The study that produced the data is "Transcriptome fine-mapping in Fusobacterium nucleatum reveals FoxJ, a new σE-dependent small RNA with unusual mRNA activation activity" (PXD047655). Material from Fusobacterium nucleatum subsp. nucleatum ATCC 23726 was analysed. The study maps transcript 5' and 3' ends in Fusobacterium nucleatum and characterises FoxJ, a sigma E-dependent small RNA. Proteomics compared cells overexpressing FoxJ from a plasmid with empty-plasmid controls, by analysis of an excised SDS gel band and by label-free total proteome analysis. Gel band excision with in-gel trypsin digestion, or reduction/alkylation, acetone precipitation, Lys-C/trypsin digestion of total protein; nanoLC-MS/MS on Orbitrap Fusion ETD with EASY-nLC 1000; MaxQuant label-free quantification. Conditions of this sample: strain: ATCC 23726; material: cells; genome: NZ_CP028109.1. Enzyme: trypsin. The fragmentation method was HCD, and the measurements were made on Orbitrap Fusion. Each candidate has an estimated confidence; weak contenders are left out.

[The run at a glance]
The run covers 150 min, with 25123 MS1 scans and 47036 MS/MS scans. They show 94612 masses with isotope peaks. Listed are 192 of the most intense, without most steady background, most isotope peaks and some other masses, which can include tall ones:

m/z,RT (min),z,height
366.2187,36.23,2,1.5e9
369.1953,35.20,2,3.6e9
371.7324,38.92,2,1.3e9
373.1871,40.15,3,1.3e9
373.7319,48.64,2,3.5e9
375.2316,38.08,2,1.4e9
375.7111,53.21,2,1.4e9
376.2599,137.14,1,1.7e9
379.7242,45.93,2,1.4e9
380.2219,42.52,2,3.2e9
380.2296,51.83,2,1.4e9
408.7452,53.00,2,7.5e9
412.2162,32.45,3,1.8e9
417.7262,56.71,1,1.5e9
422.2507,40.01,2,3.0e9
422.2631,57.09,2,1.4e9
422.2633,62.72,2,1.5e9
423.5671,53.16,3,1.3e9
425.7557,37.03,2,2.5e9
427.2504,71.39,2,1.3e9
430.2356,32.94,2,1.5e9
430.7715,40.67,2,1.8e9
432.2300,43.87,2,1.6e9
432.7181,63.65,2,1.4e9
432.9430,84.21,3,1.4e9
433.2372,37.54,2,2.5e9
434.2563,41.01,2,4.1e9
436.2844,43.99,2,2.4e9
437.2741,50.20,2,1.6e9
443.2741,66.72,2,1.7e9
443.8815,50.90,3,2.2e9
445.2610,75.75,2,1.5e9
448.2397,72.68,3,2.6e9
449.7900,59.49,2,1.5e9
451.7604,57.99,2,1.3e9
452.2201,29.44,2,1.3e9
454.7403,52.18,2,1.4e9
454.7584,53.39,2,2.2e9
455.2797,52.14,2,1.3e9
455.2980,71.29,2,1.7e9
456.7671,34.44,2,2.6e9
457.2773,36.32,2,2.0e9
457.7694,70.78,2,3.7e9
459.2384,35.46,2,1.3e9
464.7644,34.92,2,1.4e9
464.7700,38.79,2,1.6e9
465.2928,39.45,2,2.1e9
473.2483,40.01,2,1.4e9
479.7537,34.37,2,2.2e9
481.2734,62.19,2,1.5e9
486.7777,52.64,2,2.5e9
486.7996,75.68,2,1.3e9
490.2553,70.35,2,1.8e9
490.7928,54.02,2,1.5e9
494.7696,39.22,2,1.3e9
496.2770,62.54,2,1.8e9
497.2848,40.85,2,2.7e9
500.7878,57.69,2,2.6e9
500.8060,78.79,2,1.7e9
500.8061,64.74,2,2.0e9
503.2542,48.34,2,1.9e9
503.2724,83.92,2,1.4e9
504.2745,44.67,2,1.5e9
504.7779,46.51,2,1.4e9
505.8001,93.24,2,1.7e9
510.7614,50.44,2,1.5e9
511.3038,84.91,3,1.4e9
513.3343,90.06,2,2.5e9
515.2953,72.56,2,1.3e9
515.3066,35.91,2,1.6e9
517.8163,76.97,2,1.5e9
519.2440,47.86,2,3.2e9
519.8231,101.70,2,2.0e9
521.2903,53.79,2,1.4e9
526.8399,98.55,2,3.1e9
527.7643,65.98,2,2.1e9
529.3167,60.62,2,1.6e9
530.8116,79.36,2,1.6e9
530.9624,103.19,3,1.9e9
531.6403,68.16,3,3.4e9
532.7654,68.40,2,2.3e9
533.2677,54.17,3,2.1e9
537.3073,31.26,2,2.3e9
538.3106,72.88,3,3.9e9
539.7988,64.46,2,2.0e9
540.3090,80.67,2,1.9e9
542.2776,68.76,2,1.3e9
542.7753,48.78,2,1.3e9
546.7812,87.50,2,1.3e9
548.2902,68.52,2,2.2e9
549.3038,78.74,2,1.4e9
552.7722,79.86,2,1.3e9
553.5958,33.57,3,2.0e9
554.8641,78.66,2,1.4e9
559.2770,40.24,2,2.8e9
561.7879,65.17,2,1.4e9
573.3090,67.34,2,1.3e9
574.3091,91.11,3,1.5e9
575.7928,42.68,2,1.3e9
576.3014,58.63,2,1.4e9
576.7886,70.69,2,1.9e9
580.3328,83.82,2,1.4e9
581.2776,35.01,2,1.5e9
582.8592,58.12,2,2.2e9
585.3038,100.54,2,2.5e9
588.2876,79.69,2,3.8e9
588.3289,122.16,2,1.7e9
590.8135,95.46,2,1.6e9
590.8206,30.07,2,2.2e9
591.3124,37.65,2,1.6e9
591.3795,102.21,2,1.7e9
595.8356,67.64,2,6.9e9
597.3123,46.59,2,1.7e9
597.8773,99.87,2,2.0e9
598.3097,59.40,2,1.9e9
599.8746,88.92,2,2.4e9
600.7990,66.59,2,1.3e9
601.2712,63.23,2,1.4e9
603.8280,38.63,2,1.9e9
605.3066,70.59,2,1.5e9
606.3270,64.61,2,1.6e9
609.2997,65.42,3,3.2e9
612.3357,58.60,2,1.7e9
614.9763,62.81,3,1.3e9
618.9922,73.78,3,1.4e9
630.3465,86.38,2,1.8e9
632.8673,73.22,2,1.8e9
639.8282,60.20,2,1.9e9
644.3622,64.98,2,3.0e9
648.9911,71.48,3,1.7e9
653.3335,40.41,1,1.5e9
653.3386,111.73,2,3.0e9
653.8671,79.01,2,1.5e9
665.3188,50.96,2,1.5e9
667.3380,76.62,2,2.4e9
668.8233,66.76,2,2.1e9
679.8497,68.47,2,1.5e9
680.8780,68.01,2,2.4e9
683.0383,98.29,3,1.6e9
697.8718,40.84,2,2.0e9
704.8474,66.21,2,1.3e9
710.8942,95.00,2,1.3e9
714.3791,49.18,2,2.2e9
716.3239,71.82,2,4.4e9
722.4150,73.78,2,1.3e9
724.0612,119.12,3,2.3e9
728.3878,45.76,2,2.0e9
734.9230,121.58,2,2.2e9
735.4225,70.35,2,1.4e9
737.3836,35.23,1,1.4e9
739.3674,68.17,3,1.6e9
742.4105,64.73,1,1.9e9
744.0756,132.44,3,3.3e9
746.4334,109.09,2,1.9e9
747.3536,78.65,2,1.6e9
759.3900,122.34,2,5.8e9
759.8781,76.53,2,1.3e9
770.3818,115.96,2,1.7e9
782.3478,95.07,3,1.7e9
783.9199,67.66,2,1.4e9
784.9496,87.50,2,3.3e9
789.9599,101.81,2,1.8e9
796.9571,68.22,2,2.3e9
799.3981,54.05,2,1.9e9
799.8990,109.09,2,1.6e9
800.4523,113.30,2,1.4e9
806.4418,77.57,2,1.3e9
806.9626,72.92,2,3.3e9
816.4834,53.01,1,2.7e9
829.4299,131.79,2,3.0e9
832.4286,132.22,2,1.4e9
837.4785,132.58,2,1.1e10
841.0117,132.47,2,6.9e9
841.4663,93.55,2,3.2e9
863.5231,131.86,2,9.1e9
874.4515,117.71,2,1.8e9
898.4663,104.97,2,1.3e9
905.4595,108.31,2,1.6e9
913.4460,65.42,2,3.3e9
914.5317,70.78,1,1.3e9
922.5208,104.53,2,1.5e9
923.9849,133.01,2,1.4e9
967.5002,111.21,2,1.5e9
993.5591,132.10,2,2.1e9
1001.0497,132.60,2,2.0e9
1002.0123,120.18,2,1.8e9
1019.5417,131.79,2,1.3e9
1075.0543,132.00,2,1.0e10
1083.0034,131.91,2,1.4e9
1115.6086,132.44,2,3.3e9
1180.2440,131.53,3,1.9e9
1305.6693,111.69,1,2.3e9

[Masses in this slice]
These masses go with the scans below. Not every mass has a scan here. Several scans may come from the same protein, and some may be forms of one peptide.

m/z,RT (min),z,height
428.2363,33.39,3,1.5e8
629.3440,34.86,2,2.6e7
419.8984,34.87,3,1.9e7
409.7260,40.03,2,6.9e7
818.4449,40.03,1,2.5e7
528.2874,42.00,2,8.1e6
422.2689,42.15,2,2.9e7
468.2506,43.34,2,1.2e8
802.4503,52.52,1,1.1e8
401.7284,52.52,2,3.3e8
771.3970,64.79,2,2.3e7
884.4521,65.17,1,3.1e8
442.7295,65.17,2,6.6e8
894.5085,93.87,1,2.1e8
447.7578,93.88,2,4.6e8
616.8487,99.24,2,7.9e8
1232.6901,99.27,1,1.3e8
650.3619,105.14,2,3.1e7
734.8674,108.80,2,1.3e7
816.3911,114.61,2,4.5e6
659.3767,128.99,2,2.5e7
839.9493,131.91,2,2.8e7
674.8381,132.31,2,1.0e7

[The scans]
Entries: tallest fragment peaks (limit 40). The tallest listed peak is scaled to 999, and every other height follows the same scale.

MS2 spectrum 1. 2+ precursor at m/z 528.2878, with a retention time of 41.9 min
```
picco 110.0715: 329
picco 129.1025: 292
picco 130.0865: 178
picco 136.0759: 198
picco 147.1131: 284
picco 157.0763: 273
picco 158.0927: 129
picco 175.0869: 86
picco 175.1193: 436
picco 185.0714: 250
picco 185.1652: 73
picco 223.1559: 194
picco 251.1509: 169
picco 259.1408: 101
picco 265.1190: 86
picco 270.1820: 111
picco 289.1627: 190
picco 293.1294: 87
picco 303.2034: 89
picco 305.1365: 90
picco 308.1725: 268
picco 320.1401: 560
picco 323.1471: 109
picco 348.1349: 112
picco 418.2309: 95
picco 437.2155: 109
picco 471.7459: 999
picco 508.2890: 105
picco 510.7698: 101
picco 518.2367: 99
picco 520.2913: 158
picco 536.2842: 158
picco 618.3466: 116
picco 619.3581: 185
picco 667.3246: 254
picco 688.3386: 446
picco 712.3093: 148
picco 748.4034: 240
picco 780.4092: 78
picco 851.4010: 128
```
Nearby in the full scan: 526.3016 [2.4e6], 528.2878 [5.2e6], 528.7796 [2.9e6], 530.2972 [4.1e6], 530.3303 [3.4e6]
Annotation: 110.0715 (Imm-H) | 158.0927 (y1-NH3) | 175.1193 (y1) | 259.1408 (y2-NH3) | 308.1725 (b2) | 437.2155 (b3) | 471.7459 (y7(2+)) | 508.2890 (a4) | 520.2913 (y4) | 536.2842 (b4) | 619.3581 (y5) | 667.3246 (b5) | 748.4034 (y6) | 780.4092 (b6)
Top hit: IH[Carbamidomethyl]EVMITR, probability 75%

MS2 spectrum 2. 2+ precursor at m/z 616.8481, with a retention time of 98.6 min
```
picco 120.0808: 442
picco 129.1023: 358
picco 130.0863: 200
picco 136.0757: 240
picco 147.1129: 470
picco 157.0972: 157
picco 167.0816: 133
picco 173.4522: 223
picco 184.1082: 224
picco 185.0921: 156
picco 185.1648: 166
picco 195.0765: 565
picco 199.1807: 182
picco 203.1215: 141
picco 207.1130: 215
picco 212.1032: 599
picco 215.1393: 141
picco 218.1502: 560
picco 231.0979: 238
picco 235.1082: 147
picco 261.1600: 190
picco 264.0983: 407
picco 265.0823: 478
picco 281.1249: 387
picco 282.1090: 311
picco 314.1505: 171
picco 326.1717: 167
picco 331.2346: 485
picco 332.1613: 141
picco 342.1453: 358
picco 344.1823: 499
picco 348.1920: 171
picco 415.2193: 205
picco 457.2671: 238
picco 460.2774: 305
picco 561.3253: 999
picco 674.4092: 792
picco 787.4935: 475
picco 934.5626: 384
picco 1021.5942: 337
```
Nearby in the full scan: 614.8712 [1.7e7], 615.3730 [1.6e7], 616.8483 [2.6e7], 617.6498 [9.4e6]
Annotation: 120.0808 (Imm-F) | 129.1023 (y1-H2O) | 130.0863 (y1-NH3) | 147.1129 (y1) | 157.0972 (internal PS-CO) | 167.0816 (internal PS-H2O) | 184.1082 (a2) | 185.0921 (internal PS) | 195.0765 (b2-NH3) | 207.1130 (internal SF-CO) | 212.1032 (b2) | 215.1393 (internal IT) | 218.1502 (y2) | 231.0979 (internal TE) | 235.1082 (internal SF) | 261.1600 (internal FL) | 281.1249 (b3-H2O) | 282.1090 (b3-NH3) | 314.1505 (internal PSF-H2O) | 326.1717 (internal ITE-H2O) | 331.2346 (y3) | 332.1613 (internal PSF) | 344.1823 (internal ITE) | 348.1920 (internal SFL) | 415.2193 (internal TELA) | 457.2671 (internal LITE) | 460.2774 (y4) | 561.3253 (y5) | 674.4092 (y6) | 787.4935 (y7) | 934.5626 (y8) | 1021.5942 (y9)
Top hit: NPSFLITELAK, probability 99%

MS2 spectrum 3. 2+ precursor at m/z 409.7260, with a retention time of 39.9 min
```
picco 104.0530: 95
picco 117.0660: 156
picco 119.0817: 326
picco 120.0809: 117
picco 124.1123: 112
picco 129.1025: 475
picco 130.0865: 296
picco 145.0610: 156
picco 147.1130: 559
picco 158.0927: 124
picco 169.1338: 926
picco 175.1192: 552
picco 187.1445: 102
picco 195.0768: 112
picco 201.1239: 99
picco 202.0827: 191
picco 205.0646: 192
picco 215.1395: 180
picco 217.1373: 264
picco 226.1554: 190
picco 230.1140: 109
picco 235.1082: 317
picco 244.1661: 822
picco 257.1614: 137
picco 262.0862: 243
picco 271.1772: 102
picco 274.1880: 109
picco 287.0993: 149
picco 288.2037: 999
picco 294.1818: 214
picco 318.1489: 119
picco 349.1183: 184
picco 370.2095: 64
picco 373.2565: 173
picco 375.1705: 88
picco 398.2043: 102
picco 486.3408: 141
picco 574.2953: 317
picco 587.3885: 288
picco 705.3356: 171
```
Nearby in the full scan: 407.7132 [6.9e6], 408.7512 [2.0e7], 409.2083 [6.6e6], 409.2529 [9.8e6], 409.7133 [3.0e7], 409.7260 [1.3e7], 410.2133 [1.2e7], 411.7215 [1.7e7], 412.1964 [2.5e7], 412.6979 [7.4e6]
Annotation: 104.0530 (Imm-M) | 117.0660 (a2) | 129.1025 (y1-H2O) | 130.0865 (y1-NH3) | 145.0610 (b2) | 147.1130 (y1) | 202.0827 (b3) | 226.1554 (y2-H2O) | 244.1661 (y2) | 262.0862 (internal GGM[Oxidation]) | 318.1489 (internal GM[Oxidation]L) | 349.1183 (b4) | 375.1705 (internal GGM[Oxidation]L) | 398.2043 (b5-CH4SO)
Top hit: SGGM[Oxidation]LIPK, probability 99%

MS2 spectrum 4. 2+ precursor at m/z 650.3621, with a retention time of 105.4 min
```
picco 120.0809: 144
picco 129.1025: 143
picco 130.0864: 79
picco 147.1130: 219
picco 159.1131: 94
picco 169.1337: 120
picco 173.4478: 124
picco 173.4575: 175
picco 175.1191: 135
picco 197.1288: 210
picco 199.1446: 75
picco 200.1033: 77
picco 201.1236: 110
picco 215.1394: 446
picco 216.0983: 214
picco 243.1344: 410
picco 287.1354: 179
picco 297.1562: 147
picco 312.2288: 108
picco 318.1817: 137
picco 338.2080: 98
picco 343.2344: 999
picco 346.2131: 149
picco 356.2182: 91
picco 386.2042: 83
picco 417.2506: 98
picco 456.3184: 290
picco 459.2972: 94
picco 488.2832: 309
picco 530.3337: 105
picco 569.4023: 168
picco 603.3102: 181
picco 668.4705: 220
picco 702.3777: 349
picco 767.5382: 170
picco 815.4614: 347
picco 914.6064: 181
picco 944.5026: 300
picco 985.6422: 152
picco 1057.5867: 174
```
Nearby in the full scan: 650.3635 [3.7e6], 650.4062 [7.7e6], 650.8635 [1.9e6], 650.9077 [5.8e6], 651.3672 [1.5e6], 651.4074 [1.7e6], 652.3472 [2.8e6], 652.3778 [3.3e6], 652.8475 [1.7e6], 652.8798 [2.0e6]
Annotation: 175.1191 (y1) | 215.1394 (a2) | 243.1344 (b2) | 287.1354 (y2-NH3) | 338.2080 (b3-H2O) | 356.2182 (b3) | 488.2832 (y4) | 603.3102 (y5) | 702.3777 (y6) | 815.4614 (y7) | 944.5026 (y8) | 1057.5867 (y9)
Top hit: ELLEIVDLAER, probability 99%

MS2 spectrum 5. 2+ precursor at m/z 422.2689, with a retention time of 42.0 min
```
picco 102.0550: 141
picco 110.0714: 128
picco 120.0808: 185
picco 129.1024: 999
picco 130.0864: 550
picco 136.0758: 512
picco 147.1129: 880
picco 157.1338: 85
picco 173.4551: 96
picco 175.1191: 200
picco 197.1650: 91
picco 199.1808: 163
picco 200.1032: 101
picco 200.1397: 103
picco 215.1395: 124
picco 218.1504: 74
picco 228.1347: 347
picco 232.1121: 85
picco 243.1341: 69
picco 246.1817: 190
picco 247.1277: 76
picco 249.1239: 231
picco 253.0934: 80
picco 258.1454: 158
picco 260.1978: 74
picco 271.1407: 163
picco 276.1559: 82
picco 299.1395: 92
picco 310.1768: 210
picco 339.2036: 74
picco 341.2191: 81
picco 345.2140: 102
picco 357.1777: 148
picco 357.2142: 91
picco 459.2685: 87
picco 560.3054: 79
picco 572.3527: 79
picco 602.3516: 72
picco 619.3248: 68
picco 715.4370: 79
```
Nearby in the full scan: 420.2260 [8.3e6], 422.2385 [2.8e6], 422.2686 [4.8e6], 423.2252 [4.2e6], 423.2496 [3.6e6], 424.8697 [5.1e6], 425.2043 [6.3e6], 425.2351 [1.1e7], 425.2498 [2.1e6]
Annotation: 102.0550 (Imm-E) | 129.1024 (y1-H2O) | 130.0864 (y1-NH3) | 147.1129 (y1) | 246.1817 (y2) | 339.2036 (b3-NH3) | 341.2191 (internal LNL) | 357.1777 (internal NLE) | 357.2142 (y3-H2O) | 602.3516 (y5) | 715.4370 (y6)
Top hit: KLNLEVK, probability 98%

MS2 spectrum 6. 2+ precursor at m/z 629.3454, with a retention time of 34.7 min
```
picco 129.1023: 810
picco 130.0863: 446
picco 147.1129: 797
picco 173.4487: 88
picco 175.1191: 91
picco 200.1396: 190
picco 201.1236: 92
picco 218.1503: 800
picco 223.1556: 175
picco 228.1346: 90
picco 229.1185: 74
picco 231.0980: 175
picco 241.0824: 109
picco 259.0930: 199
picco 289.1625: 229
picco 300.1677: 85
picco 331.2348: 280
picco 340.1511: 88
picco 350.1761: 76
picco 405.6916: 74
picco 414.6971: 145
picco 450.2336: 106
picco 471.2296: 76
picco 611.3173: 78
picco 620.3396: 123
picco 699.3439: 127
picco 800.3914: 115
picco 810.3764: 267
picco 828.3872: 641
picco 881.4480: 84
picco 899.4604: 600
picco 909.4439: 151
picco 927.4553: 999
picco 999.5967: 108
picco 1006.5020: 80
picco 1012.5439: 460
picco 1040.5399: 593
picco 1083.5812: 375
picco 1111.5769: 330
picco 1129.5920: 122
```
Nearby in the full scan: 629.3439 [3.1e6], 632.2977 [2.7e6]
Annotation: 129.1023 (y1-H2O) | 130.0863 (y1-NH3) | 147.1129 (y1) | 200.1396 (y2-H2O) | 201.1236 (y2-NH3) | 218.1503 (y2) | 228.1346 (internal QV) | 229.1185 (internal EV) | 231.0980 (a2) | 241.0824 (b2-H2O) | 259.0930 (b2) | 331.2348 (y3) | 340.1511 (b3-H2O) | 405.6916 (b7-H2O(2+)) | 414.6971 (b7(2+)) | 471.2296 (internal ERGQ) | 620.3396 (parent-H2O(2+)) | 800.3914 (a7) | 810.3764 (b7-H2O) | 828.3872 (b7) | 899.4604 (a8) | 909.4439 (b8-H2O) | 927.4553 (b8) | 999.5967 (y9) | 1012.5439 (a9) | 1040.5399 (b9) | 1083.5812 (a10) | 1111.5769 (b10)
Top hit: EEVERGQVLAK, probability 85%

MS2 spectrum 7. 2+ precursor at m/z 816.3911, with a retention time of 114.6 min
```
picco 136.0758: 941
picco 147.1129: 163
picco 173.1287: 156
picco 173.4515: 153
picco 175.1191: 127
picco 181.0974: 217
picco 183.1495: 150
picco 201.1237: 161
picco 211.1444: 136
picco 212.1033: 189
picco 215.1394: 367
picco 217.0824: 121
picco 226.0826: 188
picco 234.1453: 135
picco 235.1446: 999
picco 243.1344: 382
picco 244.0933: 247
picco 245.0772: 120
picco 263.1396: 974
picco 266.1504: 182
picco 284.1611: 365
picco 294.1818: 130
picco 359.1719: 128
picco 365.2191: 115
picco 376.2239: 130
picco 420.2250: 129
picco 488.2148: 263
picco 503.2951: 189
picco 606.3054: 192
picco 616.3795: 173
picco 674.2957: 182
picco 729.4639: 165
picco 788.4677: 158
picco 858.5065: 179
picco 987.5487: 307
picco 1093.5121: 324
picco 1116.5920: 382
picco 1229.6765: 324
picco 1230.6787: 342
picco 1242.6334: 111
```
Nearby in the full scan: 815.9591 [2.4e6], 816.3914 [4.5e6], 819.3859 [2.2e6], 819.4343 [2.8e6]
Annotation: 136.0758 (Imm-Y) | 147.1129 (y1) | 234.1453 (y2) | 235.1446 (a2) | 263.1396 (b2) | 359.1719 (internal PNF) | 376.2239 (b3) | 420.2250 (y3) | 488.2148 (internal PNFE) | 606.3054 (y4) | 674.2957 (internal PNFEW) | 1093.5121 (y8)
Top hit: YVIYPNFEWWSK, probability 90%

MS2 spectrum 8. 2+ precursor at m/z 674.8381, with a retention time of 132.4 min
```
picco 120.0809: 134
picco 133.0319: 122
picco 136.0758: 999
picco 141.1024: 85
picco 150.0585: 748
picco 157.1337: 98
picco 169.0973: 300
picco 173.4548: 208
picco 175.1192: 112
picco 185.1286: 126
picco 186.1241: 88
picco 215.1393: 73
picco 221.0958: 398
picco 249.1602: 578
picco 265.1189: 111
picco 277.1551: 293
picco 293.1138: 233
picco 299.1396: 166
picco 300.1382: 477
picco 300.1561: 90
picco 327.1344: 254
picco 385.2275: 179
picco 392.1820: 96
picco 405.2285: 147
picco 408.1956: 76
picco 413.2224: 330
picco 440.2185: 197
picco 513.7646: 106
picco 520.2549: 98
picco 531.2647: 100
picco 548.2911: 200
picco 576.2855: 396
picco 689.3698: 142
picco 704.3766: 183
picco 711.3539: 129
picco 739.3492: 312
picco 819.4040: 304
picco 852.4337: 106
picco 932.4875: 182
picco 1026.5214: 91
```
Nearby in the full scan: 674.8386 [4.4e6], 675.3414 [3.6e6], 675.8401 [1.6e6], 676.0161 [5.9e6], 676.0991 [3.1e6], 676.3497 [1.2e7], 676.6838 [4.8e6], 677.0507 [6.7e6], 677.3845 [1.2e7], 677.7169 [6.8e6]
Annotation: none
Top hit: no reliable match

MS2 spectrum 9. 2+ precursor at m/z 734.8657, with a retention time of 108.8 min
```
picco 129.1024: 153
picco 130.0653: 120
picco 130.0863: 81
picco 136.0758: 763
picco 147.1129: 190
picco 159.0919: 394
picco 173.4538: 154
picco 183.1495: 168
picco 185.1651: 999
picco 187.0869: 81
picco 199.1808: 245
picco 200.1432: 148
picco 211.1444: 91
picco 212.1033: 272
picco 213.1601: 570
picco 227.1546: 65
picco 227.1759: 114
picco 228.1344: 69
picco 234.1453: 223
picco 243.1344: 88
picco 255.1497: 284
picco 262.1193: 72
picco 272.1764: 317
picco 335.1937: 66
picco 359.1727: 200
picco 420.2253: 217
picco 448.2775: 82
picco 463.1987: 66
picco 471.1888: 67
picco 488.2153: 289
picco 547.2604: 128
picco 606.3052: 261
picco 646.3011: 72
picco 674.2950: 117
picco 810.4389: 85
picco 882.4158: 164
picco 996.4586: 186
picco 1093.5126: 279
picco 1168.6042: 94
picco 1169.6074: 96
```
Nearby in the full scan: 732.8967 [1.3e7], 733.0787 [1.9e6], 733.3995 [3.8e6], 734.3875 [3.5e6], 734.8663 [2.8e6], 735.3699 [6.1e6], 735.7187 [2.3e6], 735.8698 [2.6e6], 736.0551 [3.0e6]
Compared with scan 7, this peptide measures about 163.05 Da lighter. Recurring here: scan 7's y1, y2, y3, y4 and y8.
Annotation: 129.1024 (y1-H2O) | 130.0863 (y1-NH3) | 136.0758 (Imm-Y) | 147.1129 (y1) | 159.0919 (Imm-W) | 185.1651 (a2) | 212.1033 (internal PN) | 213.1601 (b2) | 234.1453 (y2) | 262.1193 (internal NF) | 359.1727 (y5-H2O(2+)) | 420.2253 (y3) | 463.1987 (internal FEW) | 488.2153 (internal PNFE) | 547.2604 (y8(2+)) | 606.3052 (y4) | 674.2950 (internal PNFEW) | 882.4158 (y6) | 996.4586 (y7) | 1093.5126 (y8)
Top hit: VIYPNFEWWSK, probability 99%

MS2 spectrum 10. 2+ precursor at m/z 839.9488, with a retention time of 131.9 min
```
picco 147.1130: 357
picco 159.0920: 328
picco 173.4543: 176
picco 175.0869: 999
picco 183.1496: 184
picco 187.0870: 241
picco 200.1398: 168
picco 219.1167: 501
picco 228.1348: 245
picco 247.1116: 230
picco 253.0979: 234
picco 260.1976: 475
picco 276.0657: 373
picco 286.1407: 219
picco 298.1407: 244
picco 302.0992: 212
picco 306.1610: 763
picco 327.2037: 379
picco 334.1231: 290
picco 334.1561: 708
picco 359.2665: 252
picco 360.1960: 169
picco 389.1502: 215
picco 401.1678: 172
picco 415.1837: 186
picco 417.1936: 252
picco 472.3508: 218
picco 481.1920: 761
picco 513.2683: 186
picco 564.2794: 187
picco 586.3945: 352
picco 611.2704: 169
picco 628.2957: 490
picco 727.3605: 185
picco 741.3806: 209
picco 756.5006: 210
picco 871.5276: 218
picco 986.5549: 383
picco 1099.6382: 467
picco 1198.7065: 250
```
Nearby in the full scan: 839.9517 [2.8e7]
Annotation: 147.1130 (y1) | 159.0920 (Imm-W) | 200.1398 (internal NL-CO) | 219.1167 (internal M[Oxidation]V-CO) | 228.1348 (internal NL) | 247.1116 (internal M[Oxidation]V) | 260.1976 (y2) | 286.1407 (internal DAV) | 302.0992 (internal DDA) | 306.1610 (a2) | 327.2037 (internal VNL) | 334.1231 (internal WM[Oxidation]) | 334.1561 (b2) | 359.2665 (y3) | 360.1960 (internal M[Oxidation]VL) | 401.1678 (internal DDAV) | 415.1837 (internal LDDA) | 417.1936 (b3-CH4SO) | 472.3508 (y4) | 481.1920 (b3) | 586.3945 (y5) | 756.5006 (y7) | 871.5276 (y8) | 986.5549 (y9) | 1099.6382 (y10) | 1198.7065 (y11)
Top hit: FWM[Oxidation]VLDDAVNLVLK, probability 99%

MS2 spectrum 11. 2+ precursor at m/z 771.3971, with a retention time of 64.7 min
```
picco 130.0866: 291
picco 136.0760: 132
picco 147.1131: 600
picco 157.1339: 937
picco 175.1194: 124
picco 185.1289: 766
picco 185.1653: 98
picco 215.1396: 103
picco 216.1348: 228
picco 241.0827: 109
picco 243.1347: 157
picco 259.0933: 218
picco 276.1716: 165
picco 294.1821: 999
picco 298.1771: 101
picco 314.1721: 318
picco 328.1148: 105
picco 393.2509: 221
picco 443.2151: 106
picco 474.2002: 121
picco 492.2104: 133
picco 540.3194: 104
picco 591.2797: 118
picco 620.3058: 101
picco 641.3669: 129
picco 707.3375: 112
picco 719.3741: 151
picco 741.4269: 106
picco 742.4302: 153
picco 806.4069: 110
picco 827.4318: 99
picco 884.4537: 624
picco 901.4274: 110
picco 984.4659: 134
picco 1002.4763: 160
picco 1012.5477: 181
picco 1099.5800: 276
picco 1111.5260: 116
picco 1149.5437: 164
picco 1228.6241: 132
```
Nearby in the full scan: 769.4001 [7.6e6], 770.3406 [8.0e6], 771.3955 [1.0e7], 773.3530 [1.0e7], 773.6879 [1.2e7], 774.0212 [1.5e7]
Annotation: 130.0866 (y1-NH3) | 147.1131 (y1) | 157.1339 (a2) | 185.1289 (b2) | 215.1396 (internal LE-CO) | 216.1348 (internal SK) | 241.0827 (internal EE-H2O) | 243.1347 (internal LE) | 259.0933 (internal EE) | 276.1716 (y2-H2O) | 294.1821 (y2) | 314.1721 (b3) | 393.2509 (y3) | 443.2151 (b4) | 540.3194 (y4) | 641.3669 (y5) | 827.4318 (y7) | 884.4537 (y8) | 901.4274 (b9) | 984.4659 (b10-H2O) | 1002.4763 (b10) | 1012.5477 (y9) | 1099.5800 (y10) | 1149.5437 (b11) | 1228.6241 (y11)
Top hit: ALEESKGGETFVFK, probability 99%

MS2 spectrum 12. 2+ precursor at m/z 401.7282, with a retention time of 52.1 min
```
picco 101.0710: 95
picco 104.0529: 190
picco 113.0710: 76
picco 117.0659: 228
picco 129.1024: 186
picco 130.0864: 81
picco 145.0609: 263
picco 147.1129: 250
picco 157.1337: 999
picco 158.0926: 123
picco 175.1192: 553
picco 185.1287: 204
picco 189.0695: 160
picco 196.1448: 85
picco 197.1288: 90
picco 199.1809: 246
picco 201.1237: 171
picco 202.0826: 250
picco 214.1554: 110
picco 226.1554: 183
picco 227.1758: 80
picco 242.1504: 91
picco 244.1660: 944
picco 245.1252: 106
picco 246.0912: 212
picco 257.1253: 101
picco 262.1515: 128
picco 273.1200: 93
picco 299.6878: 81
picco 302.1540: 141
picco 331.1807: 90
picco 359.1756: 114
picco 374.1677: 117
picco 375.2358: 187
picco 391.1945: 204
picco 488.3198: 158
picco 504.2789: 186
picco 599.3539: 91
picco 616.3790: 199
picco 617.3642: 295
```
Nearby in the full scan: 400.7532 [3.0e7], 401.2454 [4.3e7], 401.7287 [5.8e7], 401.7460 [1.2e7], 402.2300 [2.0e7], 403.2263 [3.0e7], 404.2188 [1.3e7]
Compared with scan 3, the neutral mass is about 16.00 Da lighter. Recurring here: scan 3's b2, b3, y1 and y2.
Annotation: 104.0529 (Imm-M) | 117.0659 (a2) | 129.1024 (y1-H2O) | 130.0864 (y1-NH3) | 145.0609 (b2) | 147.1129 (y1) | 202.0826 (b3) | 226.1554 (y2-H2O) | 244.1660 (y2) | 246.0912 (internal GGM) | 302.1540 (internal GML) | 359.1756 (internal GGML)
Top hit: SGGMLIPK, probability 99%

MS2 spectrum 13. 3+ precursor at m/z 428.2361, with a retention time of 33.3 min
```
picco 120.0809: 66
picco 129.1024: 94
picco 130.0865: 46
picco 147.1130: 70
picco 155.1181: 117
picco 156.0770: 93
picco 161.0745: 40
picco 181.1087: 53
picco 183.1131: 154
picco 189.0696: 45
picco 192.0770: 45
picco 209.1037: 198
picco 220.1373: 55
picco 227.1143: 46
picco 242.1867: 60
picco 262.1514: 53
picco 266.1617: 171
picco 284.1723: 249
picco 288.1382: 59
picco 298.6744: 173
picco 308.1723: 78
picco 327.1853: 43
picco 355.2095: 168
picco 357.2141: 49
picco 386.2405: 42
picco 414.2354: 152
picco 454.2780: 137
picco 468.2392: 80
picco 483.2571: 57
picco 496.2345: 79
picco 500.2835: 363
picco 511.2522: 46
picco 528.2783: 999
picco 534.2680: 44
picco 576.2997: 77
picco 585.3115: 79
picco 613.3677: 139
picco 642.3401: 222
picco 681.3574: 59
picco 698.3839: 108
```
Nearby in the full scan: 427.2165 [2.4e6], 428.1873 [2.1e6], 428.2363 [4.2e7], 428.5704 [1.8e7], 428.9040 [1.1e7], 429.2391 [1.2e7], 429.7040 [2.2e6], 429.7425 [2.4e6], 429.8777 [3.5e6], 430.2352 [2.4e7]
Annotation: 528.2783 (y8(2+))
Top hit: KVRMEVTYTR, probability 25%

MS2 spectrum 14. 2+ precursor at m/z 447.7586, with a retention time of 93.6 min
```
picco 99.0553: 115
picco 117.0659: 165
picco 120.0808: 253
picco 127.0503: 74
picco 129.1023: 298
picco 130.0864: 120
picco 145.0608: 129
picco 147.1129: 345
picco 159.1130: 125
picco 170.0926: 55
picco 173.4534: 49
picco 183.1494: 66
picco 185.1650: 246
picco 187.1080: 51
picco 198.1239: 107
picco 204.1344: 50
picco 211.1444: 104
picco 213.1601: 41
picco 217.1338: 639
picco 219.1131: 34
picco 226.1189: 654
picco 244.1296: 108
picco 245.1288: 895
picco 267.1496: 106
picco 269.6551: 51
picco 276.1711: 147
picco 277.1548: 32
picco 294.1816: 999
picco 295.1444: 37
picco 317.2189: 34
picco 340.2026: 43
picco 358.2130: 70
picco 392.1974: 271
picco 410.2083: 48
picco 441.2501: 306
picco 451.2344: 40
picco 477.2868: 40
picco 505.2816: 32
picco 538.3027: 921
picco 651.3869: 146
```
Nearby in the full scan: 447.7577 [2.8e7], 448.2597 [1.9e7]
Annotation: 117.0659 (a2) | 120.0808 (Imm-F) | 127.0503 (b2-H2O) | 129.1023 (y1-H2O) | 130.0864 (y1-NH3) | 145.0608 (b2) | 147.1129 (y1) | 159.1130 (internal SV-CO) | 183.1494 (internal IP-CO) | 185.1650 (internal VI-CO) | 187.1080 (internal SV) | 211.1444 (internal IP) | 213.1601 (internal VI) | 217.1338 (internal PF-CO) | 226.1189 (b3-H2O) | 244.1296 (b3) | 245.1288 (internal PF) | 267.1496 (internal FF-CO) | 269.6551 (y4(2+)) | 276.1711 (y2-H2O) | 277.1548 (y2-NH3) | 294.1816 (y2) | 295.1444 (internal FF) | 358.2130 (internal IPF) | 392.1974 (internal PFF) | 441.2501 (y3) | 505.2816 (internal IPFF) | 538.3027 (y4) | 651.3869 (y5)
Top hit: GSVIPFFK, probability 99%

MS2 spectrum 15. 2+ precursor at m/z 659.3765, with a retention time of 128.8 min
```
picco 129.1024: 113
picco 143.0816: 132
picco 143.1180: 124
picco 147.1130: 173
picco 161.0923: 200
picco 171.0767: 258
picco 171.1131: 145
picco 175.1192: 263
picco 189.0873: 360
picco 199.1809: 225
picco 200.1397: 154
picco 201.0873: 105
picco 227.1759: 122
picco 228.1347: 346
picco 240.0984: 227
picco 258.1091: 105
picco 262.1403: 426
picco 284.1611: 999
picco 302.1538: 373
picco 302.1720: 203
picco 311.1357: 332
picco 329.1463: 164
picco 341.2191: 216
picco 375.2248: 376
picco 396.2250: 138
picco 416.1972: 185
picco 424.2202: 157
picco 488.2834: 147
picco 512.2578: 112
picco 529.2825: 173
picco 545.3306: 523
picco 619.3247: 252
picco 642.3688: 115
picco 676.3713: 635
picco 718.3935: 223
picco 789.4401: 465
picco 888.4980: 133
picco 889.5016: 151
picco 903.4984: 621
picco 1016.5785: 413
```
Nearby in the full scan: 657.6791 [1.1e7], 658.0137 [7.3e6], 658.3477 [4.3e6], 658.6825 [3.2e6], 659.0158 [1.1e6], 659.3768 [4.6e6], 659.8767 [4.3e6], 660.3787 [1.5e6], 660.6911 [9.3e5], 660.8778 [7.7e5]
Annotation: 129.1024 (y1-H2O) | 143.1180 (internal GL-CO) | 147.1130 (y1) | 161.0923 (a2) | 171.0767 (b2-H2O) | 171.1131 (internal GL) | 189.0873 (b2) | 199.1809 (internal LL-CO) | 200.1397 (internal LN-CO) | 227.1759 (internal LL) | 228.1347 (internal LN) | 262.1403 (y2) | 284.1611 (b3-H2O) | 302.1538 (internal IMG) | 302.1720 (b3) | 341.2191 (internal LLN) | 375.2248 (y3) | 416.1972 (internal NIMG) | 545.3306 (y5) | 676.3713 (y6) | 903.4984 (y8) | 1016.5785 (y9)
Top hit: STLLNIMGLLDK, probability 99%

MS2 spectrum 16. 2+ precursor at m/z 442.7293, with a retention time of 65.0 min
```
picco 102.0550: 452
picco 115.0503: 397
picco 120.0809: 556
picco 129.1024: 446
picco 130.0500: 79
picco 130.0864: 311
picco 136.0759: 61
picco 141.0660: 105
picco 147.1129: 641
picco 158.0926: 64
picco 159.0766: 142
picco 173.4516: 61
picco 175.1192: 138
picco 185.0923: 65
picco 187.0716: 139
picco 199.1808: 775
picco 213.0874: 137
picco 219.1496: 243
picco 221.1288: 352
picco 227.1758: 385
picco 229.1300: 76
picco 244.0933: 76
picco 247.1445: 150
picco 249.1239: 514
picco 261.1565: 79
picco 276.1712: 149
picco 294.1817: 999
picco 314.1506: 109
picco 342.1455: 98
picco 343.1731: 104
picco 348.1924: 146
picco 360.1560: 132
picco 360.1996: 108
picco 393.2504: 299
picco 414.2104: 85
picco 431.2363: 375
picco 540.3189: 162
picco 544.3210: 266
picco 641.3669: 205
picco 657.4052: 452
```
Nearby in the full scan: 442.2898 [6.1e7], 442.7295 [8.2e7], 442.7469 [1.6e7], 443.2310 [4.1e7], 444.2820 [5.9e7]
Against scan 11, the neutral mass is about 657.34 Da lighter. Recurring here: that scan's y1, y2, y3, y4 and y5. Shifted by that mass: scan 11's b9 to 244.0933 (b3 here).
Annotation: 102.0550 (Imm-E) | 115.0503 (b2) | 120.0809 (Imm-F) | 129.1024 (y1-H2O) | 130.0864 (y1-NH3) | 147.1129 (y1) | 244.0933 (b3) | 276.1712 (y2-H2O) | 294.1817 (y2) | 348.1924 (internal TFV) | 393.2504 (y3) | 540.3189 (y4) | 641.3669 (y5)
Top hit: GGETFVFK, probability 99%
Likely interfering peptide: IILIAGGAR/2 at m/z 442.29, with 175.1192 (y1) | 227.1758 (b2) | 360.1996 (y4) | 431.2363 (y5) | 544.3210 (y6) | 657.4052 (y7)

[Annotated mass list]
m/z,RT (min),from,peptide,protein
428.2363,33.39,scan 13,KVRMEVTYTR (only a guess),"Hemolysin (Q8RGZ3), if the peptide is right"
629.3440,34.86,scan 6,EEVERGQVLAK,tuf
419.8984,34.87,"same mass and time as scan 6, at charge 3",EEVERGQVLAK,tuf
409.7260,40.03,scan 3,SGGM[Oxidation]LIPK,pseB
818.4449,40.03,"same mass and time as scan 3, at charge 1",SGGM[Oxidation]LIPK,pseB
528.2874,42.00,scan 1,IH[Carbamidomethyl]EVMITR (uncertain),"pseB, if the peptide is right"
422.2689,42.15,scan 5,KLNLEVK,lolD
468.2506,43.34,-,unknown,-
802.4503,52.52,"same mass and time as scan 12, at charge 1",SGGMLIPK,pseB
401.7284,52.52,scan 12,SGGMLIPK,pseB
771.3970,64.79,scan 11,ALEESKGGETFVFK,pseB
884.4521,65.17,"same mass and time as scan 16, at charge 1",GGETFVFK,pseB
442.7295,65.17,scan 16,GGETFVFK,pseB
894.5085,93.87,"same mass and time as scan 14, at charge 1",GSVIPFFK,pseB
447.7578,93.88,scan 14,GSVIPFFK,pseB
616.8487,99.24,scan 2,NPSFLITELAK,pseB
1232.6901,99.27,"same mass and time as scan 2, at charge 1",NPSFLITELAK,pseB
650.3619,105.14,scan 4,ELLEIVDLAER,lolD
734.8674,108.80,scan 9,VIYPNFEWWSK,pseB
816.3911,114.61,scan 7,YVIYPNFEWWSK,pseB
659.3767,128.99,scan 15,STLLNIMGLLDK,lolD
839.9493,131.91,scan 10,FWM[Oxidation]VLDDAVNLVLK,pseB
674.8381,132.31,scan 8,unknown,-

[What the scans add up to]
- Scans 2, 3, 7, 9, 10, 11, 12, 14 and 16: 8 peptides of UDP-N-acetylglucosamine 4,6-dehydratase (pseB, D5RFG3). These scans cover residues 180-187, 207-245, 284-295 and 300-307 of its 336 residues. Scan 1 may belong here too.
- Scans 4, 5 and 15: 3 peptides of ABC transporter, ATP-binding protein (lolD, D5RAJ1). These scans cover residues 27-33, 49-60 and 129-139 of its 225 residues.